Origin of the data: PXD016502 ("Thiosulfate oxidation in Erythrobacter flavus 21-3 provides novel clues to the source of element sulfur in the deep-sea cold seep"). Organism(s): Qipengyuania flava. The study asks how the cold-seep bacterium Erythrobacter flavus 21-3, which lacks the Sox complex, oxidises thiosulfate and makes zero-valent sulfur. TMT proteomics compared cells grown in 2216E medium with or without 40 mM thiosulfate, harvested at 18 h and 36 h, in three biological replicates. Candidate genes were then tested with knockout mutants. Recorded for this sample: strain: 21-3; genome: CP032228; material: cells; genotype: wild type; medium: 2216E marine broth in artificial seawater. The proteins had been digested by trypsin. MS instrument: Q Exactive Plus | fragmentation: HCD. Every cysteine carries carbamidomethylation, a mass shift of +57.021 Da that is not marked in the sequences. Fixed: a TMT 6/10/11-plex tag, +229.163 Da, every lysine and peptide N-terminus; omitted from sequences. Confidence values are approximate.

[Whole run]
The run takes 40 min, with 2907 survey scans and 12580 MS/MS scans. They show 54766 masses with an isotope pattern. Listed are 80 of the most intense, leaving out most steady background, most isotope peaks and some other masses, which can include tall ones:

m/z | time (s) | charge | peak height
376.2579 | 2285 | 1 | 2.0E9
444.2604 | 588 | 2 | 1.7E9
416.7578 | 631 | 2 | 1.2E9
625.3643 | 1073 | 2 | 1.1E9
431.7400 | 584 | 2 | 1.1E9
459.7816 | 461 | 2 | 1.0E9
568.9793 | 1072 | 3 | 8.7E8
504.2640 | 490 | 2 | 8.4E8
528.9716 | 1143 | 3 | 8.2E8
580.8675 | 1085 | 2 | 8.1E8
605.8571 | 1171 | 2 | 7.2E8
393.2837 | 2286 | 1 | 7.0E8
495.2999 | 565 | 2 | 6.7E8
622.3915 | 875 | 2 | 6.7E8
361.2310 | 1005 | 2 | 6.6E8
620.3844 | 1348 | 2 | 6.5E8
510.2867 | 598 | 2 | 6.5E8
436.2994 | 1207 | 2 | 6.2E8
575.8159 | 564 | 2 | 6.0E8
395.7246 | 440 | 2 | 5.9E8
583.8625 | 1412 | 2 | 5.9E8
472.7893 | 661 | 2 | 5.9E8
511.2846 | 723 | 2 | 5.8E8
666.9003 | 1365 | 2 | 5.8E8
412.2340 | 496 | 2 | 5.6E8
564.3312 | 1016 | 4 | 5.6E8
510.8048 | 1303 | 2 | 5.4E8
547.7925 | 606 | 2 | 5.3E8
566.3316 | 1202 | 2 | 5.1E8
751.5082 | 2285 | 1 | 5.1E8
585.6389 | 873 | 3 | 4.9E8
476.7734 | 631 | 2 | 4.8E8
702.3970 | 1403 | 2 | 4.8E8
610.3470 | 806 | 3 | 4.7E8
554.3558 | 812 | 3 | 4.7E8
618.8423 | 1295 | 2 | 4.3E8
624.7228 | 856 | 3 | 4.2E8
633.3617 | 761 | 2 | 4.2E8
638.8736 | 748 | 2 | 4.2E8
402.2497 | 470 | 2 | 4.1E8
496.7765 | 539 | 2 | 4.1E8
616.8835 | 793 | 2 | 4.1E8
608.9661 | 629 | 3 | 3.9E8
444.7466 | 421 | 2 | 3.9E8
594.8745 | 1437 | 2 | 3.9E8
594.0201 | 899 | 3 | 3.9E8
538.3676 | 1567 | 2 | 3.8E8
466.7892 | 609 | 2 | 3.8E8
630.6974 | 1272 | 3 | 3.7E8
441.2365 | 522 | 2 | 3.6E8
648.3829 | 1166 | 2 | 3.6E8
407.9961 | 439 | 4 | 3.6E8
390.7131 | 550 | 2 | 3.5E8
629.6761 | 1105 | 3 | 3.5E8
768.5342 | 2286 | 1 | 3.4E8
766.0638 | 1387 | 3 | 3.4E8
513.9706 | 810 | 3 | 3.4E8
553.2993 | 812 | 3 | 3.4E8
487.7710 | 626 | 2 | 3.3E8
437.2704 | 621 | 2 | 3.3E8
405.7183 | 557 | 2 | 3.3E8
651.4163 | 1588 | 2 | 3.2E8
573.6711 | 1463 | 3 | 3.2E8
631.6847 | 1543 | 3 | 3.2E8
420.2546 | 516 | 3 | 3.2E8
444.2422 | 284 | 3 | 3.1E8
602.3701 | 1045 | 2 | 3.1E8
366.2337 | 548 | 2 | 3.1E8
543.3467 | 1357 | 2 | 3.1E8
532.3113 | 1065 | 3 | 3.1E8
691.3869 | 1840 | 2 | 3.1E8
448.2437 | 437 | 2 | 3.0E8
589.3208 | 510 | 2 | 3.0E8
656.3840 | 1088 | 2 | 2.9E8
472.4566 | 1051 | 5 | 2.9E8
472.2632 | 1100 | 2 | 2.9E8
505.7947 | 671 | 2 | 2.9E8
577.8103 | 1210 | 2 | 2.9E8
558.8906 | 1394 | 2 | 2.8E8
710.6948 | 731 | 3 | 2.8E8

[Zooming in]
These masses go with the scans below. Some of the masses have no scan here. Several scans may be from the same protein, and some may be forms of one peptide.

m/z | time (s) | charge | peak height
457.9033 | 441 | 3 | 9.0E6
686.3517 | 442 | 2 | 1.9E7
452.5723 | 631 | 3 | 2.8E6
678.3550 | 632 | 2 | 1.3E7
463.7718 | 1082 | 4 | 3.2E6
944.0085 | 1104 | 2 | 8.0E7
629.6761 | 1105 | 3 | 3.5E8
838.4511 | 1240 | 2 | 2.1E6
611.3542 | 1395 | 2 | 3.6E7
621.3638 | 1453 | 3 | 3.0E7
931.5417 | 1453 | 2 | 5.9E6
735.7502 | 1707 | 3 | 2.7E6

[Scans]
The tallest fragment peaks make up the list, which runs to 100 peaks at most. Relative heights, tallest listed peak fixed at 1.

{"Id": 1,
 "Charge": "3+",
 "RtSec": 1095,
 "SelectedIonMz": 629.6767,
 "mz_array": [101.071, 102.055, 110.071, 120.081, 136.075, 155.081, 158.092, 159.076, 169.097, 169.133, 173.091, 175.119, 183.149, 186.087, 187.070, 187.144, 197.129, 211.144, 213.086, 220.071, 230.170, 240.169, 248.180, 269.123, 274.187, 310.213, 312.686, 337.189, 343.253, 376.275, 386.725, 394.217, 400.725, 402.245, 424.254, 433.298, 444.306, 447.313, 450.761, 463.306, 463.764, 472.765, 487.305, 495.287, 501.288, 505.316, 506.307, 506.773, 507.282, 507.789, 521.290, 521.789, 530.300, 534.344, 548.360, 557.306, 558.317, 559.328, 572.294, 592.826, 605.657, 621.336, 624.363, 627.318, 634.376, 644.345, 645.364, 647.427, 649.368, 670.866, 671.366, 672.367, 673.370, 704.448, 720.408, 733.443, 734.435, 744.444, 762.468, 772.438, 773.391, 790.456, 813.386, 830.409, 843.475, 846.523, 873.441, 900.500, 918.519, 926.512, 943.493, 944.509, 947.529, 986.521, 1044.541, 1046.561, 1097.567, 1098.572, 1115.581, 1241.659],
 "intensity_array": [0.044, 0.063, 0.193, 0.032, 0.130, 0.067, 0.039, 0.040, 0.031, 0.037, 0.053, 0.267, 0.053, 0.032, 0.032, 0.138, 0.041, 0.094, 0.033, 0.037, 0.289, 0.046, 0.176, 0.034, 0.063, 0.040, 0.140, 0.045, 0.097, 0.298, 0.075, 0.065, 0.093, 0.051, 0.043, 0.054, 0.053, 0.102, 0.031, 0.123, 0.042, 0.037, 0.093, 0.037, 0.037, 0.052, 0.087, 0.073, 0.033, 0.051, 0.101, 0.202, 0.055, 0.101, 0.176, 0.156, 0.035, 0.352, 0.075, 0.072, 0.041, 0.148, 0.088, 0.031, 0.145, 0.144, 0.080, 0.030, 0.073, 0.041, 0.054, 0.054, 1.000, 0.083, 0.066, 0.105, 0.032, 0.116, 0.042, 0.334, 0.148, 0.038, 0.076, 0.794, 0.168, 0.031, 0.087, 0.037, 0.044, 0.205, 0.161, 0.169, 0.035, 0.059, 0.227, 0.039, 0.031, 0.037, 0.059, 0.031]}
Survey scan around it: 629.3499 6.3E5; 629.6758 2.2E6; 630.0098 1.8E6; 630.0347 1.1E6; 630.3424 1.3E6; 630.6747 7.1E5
Assignments:
y1 +R 175.119
y2 +V 274.187
y3 +Q 402.245
y4 +Q 530.300
y5 +N 644.345
y6 +E 773.391
y7 +G 830.409
y8 +I 943.493
y9 +T 1044.541
y10 +A 1115.581
b1 +L 343.253
b3 +TD 559.328
b4 +N 673.370
b5 +V 772.438
b6 +A 843.475
y1-NH3 158.092
y5-NH3 627.318
y7-NH3 813.386
y10-H2O 1097.567
b7-H2O 926.512
a5 744.444
internal-AT-H2O 155.081
internal-GE-CO 159.076
internal-AT 173.091
internal-GE 187.070
imm. Q 101.071
imm. E 102.055
intact tag 230.170
y10-H2O iso1 1098.572
Candidate: LTDNVATIGENQQVR
Confidence: 99%
Protein: Elongation factor Ts (tsf, A0A5P6NBB8, Qipengyuania flava)

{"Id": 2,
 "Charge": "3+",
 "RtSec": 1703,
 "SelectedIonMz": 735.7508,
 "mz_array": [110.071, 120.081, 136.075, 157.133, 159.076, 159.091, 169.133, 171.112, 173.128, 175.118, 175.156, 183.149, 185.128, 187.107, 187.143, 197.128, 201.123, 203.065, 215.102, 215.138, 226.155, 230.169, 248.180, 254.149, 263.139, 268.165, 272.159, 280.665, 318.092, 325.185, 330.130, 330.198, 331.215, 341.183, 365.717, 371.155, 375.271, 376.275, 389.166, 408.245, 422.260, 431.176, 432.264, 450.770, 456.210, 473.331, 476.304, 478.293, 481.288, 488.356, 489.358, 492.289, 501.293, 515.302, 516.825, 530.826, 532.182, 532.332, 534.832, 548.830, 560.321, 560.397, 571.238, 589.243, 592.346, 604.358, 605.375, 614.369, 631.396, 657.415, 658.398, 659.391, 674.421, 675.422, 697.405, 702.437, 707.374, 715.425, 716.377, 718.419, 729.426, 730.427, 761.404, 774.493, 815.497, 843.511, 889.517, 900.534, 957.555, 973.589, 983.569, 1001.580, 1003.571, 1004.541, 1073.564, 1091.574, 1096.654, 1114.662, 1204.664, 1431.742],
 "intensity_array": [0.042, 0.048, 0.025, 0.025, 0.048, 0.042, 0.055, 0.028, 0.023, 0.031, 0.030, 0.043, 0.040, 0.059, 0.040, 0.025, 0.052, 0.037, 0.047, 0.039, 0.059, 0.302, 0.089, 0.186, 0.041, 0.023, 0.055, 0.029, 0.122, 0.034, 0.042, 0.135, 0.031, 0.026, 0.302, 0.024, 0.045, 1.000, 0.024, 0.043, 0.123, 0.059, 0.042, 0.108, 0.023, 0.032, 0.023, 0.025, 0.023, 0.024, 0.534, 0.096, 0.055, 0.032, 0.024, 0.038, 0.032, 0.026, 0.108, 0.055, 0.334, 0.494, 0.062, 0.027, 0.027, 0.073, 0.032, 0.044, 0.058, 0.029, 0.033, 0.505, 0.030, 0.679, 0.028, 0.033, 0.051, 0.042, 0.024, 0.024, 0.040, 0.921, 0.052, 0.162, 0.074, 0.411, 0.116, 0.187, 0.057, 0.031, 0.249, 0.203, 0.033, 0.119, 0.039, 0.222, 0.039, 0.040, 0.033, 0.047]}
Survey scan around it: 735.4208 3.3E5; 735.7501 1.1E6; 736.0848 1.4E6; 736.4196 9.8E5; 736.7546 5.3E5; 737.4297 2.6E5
Assignments:
y1 +K 376.275
y2 +L 489.358
y3 +A 560.397
y4 +D 675.422
y5 +V 774.493
y6 +D 889.517
y7 +D 1004.541
y8 +S 1091.574
y9 +L 1204.664
b1 +T 331.215
b2 +T 432.264
b3 +Q 560.321
b4 +V 659.391
b5 +A 730.427
b6 +L 843.511
b7 +G 900.534
b8 +T 1001.580
b9 +L 1114.662
b12 +SDD 1431.742
y4-H2O 657.415
y4-NH3 658.398
y8-H2O 1073.564
b8-H2O 983.569
b9-H2O 1096.654
a3 532.332
a4 631.396
a5 702.437
a8 973.589
internal-AL-CO 157.133
internal-GT 159.076
internal-VA 171.112
internal-LS-CO 173.128
internal-AL 185.128
internal-DV-CO 187.107
internal-TL-CO 187.143
internal-TL-H2O 197.128
internal-LS 201.123
internal-SD 203.065
internal-DV 215.102
internal-TL 215.138
internal-LGT-H2O 254.149
internal-LGT 272.159
internal-SDD 318.092
internal-DDV 330.130
internal-LSDD 431.176
intact tag 230.169
Candidate: TTQVALGTLSDDVDALK
Confidence: 99%
Protein: Elongation factor Ts (tsf, A0A5P6NBB8, Qipengyuania flava)

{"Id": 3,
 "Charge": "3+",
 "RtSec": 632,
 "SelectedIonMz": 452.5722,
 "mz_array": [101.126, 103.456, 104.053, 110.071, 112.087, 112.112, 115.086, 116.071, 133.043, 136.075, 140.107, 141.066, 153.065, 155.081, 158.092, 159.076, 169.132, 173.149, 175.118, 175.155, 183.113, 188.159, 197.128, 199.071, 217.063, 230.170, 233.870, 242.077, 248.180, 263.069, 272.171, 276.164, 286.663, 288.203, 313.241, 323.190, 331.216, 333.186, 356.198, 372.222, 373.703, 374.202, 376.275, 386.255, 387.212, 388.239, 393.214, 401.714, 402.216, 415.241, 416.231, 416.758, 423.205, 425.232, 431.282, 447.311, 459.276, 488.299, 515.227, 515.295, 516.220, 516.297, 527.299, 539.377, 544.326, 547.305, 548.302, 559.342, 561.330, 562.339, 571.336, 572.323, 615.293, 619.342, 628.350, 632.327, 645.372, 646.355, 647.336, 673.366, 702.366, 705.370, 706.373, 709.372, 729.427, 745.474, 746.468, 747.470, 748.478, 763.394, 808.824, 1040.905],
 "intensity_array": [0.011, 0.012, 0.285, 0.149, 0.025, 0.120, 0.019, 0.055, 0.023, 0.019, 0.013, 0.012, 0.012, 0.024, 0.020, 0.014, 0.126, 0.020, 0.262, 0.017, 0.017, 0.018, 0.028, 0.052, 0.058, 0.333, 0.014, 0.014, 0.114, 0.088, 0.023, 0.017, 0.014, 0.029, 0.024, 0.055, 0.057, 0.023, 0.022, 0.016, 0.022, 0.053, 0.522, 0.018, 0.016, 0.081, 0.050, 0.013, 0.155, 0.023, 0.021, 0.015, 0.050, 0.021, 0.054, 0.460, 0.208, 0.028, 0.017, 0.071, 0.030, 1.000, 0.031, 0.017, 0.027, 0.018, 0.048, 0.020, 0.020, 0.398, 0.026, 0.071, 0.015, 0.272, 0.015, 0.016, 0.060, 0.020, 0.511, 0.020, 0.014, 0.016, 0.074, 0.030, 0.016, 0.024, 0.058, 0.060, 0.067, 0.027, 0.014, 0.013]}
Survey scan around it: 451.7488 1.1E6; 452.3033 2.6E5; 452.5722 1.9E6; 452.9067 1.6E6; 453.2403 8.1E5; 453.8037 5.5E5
Assignments:
y1 +K 376.275
y2 +A 447.311
y3 +D 562.339
y4 +M[Oxidation] 709.372
b1 +T 331.216
b2 +G 388.239
b3 +A 459.276
b4 +G 516.297
b5 +M 647.336
y3-H2O 544.326
y4-CH4SO 645.372
a3 431.282
a4 488.299
a5 619.342
internal-M[Oxidation]D 263.069
imm. M 104.053
intact tag 230.170
Candidate: TGAGMM[Oxidation]DAK
Confidence: 99%
Protein: Elongation factor Ts (tsf, A0A5P6NBB8, Qipengyuania flava)

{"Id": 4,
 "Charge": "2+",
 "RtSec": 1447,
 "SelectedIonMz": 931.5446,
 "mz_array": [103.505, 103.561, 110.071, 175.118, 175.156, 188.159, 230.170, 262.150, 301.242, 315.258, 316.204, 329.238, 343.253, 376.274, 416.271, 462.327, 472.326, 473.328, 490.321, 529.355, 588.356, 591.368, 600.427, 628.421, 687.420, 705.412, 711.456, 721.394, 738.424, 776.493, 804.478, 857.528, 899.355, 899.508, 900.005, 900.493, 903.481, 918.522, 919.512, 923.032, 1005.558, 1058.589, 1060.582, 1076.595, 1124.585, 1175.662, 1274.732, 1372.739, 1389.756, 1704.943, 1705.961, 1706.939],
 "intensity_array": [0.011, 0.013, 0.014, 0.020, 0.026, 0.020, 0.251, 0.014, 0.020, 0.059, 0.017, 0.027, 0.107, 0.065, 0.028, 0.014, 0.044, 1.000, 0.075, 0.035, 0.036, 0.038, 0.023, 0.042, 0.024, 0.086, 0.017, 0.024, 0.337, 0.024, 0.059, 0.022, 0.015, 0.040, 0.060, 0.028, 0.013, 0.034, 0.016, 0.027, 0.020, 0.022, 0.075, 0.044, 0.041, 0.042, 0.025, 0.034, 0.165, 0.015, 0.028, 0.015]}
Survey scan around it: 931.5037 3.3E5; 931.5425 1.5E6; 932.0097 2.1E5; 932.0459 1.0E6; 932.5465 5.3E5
Assignments:
y1 +K 376.274
y2 +P 473.328
y3 +D 588.356
y4 +V 687.420
y6 +AV 857.528
y8 +NS 1058.589
b1 +I 343.253
b2 +F 490.321
b3 +T 591.368
b4 +N 705.412
b5 +V 804.478
b6 +N 918.522
b7 +S 1005.558
b8 +A 1076.595
b9 +V 1175.662
b10 +V 1274.732
b11 +D 1389.756
a1 315.258
a2 462.327
prec-NH3 2+ 923.032
intact tag 230.170
Candidate: IFTNVNSAVVDPK
Confidence: 99%
Protein: dCTP deaminase (dcd, A0A222EYK4, Qipengyuania flava)
Likely also present: VSLVM[Oxidation]AYDPPAGALGR/2 at m/z 931.50, with y1 175.118, b2 416.271, b3 529.355, b4 628.421, y8 738.424, b8 1124.585

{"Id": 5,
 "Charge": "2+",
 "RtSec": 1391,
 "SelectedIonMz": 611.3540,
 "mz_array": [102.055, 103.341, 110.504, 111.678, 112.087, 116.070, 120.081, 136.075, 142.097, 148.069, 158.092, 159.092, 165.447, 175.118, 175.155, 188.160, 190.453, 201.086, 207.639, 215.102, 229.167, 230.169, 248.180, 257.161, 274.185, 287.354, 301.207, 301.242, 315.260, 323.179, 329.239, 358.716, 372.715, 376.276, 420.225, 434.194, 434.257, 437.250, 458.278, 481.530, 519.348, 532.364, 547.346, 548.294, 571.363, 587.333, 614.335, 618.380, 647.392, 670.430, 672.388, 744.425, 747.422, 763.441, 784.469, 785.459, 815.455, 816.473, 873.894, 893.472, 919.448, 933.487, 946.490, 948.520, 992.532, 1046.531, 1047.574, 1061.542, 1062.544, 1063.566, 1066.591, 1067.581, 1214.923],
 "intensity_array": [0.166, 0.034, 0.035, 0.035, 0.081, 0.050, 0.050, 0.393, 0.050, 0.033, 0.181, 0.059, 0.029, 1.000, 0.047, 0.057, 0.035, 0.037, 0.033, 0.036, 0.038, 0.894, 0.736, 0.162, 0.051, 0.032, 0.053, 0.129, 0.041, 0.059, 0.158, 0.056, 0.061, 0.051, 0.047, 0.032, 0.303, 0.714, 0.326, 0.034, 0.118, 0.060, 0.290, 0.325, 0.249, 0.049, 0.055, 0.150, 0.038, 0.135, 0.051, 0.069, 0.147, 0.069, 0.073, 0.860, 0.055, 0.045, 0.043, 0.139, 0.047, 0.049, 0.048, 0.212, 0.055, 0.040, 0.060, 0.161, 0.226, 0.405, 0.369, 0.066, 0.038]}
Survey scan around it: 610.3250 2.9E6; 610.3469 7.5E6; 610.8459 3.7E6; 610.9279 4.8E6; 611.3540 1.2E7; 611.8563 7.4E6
Assignments:
y1 +R 175.118
y2 +V 274.185
y3 +Y 437.250
y7 893.472
b1 +V 329.239
b2 +E 458.278
b3 +L 571.363
b4 +V 670.430
b5 +D 785.459
b6 +Y 948.520
b7 +V 1047.574
y1-NH3 158.092
y2-NH3 257.161
y3-NH3 420.225
a1 301.242
internal-VD 215.102
imm. E 102.055
imm. R-NH3 112.087
imm. Y 136.075
intact tag 230.169
Candidate: VELVDYVR
Confidence: 99%
Protein: Elongation factor Ts (tsf, A0A5P6NBB8, Qipengyuania flava)

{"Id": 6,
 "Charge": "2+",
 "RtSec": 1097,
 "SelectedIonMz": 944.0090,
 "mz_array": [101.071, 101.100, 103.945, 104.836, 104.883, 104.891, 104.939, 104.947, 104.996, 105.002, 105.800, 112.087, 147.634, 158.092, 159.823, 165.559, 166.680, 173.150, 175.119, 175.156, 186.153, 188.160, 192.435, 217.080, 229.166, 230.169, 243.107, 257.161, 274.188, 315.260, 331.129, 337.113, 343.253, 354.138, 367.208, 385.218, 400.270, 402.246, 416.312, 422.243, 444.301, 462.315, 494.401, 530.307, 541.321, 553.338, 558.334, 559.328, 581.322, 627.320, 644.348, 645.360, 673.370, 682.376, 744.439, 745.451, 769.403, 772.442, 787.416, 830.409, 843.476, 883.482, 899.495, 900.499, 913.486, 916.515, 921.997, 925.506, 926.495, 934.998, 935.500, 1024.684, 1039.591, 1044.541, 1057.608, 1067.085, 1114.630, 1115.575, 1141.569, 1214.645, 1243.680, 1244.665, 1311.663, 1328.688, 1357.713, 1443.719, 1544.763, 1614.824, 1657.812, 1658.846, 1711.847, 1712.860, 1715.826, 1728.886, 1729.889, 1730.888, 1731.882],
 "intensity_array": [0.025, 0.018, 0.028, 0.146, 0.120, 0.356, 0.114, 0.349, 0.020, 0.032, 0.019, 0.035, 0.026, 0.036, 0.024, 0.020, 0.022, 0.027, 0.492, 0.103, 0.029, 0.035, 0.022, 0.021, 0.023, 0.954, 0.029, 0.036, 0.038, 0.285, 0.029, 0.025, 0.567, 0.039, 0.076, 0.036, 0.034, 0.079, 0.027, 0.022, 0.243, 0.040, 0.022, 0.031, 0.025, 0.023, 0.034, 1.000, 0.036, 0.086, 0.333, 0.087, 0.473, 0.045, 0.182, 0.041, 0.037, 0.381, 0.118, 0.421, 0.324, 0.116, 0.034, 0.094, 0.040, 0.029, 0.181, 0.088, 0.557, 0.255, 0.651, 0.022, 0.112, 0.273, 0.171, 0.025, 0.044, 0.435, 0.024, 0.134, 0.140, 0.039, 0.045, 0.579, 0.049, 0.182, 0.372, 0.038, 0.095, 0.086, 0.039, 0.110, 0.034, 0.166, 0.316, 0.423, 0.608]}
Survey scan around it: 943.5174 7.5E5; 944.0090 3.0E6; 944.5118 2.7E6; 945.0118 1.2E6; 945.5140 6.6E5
Same neutral mass as scan 1, at another charge and at about the same time. The peaks in common include that scan's y1, y2, y3, y4, y5, y7, y9 and y10.
Assignments:
y1 +R 175.119
y2 +V 274.188
y3 +Q 402.246
y4 +Q 530.307
y5 +N 644.348
y7 +GE 830.409
y9 +TI 1044.541
y10 +A 1115.575
y11 +V 1214.645
y12 +N 1328.688
y13 +D 1443.719
y14 +T 1544.763
b1 +L 343.253
b2 +T 444.301
b3 +D 559.328
b4 +N 673.370
b5 +V 772.442
b6 +A 843.476
b8 +TI 1057.608
b9 +G 1114.630
b10 +E 1243.680
b11 +N 1357.713
y1-NH3 158.092
y2-NH3 257.161
y3-NH3 385.218
y5-NH3 627.320
y12-NH3 1311.663
b3-H2O 541.321
b8-H2O 1039.591
a1 315.260
a5 744.439
prec-H2O 2+ 934.998
prec-NH3 2+ 935.500
internal-TD 217.080
internal-NQ 243.107
imm. Q 101.071
imm. R-NH3 112.087
intact tag 230.169
Candidate: LTDNVATIGENQQVR
Confidence: 99%
Protein: Elongation factor Ts (tsf, A0A5P6NBB8, Qipengyuania flava)

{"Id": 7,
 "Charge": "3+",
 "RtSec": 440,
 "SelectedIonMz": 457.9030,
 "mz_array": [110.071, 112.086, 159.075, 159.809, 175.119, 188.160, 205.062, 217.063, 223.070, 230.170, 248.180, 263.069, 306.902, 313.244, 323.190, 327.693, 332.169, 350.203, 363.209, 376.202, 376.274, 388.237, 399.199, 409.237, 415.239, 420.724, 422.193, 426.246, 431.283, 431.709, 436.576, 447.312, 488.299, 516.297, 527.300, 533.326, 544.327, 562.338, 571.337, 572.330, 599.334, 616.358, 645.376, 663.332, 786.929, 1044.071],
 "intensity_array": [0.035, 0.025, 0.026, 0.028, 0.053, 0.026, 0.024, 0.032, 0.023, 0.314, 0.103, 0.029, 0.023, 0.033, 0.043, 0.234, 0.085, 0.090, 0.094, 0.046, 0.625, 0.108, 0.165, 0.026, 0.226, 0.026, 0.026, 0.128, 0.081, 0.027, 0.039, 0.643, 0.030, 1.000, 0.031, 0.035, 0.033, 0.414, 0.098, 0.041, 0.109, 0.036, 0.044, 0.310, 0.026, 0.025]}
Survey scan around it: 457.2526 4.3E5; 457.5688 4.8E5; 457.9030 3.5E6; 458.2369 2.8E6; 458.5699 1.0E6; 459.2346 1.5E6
Relative to scan 3, the neutral mass is about 15.99 Da heavier. Shared peaks include that scan's b2, b4, y1, y2 and y3. Moved by the same mass: scan 3's b5 to 663.332.
Assignments:
y1 +K 376.274
y2 +A 447.312
y3 +D 562.338
b2 +TG 388.237
b4 +AG 516.297
b5 +M[Oxidation] 663.332
y3-H2O 544.327
y4-CH4SO 645.376
b5-CH4SO 599.334
a3 431.283
a4 488.299
internal-GM[Oxidation] 205.062
internal-M[Oxidation]D 263.069
intact tag 230.170
Candidate: TGAGM[Oxidation]M[Oxidation]DAK
Confidence: 99%
Protein: Elongation factor Ts (tsf, A0A5P6NBB8, Qipengyuania flava)

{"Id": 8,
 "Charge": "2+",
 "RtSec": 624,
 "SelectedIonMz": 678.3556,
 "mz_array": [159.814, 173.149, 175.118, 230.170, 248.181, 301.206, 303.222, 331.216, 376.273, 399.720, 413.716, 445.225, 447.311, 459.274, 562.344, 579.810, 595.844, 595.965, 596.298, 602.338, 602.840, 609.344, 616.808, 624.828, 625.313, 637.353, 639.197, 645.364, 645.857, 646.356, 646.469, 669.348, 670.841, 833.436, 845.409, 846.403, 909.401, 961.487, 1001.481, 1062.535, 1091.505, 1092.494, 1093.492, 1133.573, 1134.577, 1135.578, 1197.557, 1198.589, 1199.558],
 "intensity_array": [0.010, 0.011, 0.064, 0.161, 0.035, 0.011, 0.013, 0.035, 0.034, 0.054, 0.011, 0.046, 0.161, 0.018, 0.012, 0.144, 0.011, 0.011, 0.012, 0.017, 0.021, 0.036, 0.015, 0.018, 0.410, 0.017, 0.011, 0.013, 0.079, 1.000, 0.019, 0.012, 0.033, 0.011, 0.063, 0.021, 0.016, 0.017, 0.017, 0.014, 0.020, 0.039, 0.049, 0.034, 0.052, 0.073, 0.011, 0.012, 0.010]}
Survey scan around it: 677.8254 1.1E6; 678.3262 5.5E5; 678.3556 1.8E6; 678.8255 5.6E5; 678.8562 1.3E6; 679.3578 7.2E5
Assignments:
y1 +K 376.273
y2 +A 447.311
y3 +D 562.344
b1 +T 331.216
b3 +GA 459.274
b7 909.401
y6-CH4SO 833.436
a1 303.222
prec-CH4SO 2+ 646.356
prec-H2O 2+ 669.348
intact tag 230.170
Candidate: TGAGMM[Oxidation]DAK
Confidence: 45%
Next best: TGAGM[Oxidation]MDAK, probability 45%
Protein: Elongation factor Ts (tsf, A0A5P6NBB8, Qipengyuania flava)

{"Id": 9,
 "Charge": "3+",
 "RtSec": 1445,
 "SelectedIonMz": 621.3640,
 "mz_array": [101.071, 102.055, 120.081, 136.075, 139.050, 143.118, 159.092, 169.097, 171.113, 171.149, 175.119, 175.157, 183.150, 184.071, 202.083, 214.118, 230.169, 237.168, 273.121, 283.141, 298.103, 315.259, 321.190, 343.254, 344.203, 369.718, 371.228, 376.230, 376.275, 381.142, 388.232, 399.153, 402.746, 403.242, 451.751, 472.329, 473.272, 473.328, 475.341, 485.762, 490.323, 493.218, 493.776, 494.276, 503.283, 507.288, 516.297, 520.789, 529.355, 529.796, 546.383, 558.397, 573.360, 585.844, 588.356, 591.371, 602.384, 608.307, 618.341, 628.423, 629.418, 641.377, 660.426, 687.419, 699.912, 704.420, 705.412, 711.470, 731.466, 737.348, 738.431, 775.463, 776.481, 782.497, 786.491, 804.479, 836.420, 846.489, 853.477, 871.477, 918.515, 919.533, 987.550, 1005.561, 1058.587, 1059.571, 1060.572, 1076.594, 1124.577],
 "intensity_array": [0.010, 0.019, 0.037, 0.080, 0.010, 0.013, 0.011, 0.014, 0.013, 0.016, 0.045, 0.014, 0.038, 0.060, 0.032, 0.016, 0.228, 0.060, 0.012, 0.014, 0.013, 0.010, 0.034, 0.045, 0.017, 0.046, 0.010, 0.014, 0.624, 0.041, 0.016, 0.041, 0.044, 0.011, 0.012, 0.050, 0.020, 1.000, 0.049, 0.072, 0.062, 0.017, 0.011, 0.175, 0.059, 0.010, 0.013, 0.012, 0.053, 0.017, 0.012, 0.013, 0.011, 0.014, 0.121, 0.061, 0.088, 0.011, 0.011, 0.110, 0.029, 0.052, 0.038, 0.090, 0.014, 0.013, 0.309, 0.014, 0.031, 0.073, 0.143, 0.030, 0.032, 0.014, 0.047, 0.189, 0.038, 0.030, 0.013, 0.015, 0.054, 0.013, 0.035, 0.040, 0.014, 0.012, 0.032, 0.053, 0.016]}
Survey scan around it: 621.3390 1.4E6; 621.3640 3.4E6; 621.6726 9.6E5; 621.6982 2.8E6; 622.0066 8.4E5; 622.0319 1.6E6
The same neutral mass as scan 4, at another charge and at about the same time. Shared peaks include scan 4's b5, b6, b7, b8, y1, y2, y3 and y4.
Assignments:
y1 +K 376.275
y2 +P 473.328
y2 2+ 237.168
y3 +D 588.356
y4 +V 687.419
y5 +V 786.491
b1 +I 343.254
b2 +F 490.323
b3 +T 591.371
b4 +N 705.412
b5 +V 804.479
b6 +N 918.515
b7 +S 1005.561
b8 +A 1076.594
b3-H2O 573.360
b7-H2O 987.550
b8-NH3 1059.571
a1 315.259
a5 776.481
internal-AV-CO 143.118
internal-AV 171.113
internal-NS-H2O 184.071
internal-NS 202.083
internal-NV 214.118
internal-NSA 273.121
imm. F 120.081
intact tag 230.169
Candidate: IFTNVNSAVVDPK
Confidence: 99%
Protein: dCTP deaminase (dcd, A0A222EYK4, Qipengyuania flava)

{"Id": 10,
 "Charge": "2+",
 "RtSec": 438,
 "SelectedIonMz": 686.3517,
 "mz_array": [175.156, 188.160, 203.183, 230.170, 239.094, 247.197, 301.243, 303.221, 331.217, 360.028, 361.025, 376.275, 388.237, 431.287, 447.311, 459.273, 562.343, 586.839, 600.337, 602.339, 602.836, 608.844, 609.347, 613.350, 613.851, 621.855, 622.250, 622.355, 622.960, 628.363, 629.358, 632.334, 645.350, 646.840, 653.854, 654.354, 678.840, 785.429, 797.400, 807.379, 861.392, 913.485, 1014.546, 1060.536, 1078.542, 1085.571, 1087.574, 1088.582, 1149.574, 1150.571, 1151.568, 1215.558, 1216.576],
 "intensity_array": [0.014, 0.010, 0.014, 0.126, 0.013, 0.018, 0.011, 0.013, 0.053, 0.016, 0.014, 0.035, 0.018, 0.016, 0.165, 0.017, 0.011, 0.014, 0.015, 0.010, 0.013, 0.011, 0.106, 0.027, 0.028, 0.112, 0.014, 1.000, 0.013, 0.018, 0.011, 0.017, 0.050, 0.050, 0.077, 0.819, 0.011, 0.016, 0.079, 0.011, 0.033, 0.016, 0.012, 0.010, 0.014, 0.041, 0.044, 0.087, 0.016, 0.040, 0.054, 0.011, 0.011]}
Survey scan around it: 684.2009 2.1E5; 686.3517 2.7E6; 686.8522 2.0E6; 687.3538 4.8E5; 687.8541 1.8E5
Same neutral mass as scan 7, at another charge and at about the same time. Shared peaks include scan 7's b2, y1, y2 and y3.
Assignments:
y1 +K 376.275
y2 +A 447.311
y3 +D 562.343
b1 +T 331.217
b2 +G 388.237
b3 +A 459.273
b7-CH4SO 861.392
a1 303.221
a3 431.287
prec-CH4SO 2+ 654.354
intact tag 230.170
Candidate: TGAGM[Oxidation]M[Oxidation]DAK
Confidence: 90%
Protein: Elongation factor Ts (tsf, A0A5P6NBB8, Qipengyuania flava)

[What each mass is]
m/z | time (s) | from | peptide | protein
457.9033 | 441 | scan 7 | TGAGM[Oxidation]M[Oxidation]DAK | tsf
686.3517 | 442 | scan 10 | TGAGM[Oxidation]M[Oxidation]DAK | tsf
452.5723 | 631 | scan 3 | TGAGMM[Oxidation]DAK | tsf
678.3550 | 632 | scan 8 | TGAGMM[Oxidation]DAK (site uncertain) | tsf
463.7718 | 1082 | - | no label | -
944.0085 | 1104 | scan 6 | LTDNVATIGENQQVR | tsf
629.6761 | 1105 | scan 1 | LTDNVATIGENQQVR | tsf
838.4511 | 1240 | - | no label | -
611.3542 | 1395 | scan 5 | VELVDYVR | tsf
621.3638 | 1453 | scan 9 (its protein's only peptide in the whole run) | IFTNVNSAVVDPK | dcd (rests on one peptide)
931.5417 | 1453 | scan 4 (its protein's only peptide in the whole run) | IFTNVNSAVVDPK | dcd (rests on one peptide)
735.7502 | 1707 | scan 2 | TTQVALGTLSDDVDALK | tsf

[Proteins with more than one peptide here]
- Scans 1, 2, 3, 5, 6, 7, 8 and 10: 4 peptides of Elongation factor Ts (tsf, A0A5P6NBB8, Qipengyuania flava). These scans cover residues 16-24, 96-112, 126-140 and 277-284 of its 308 residues.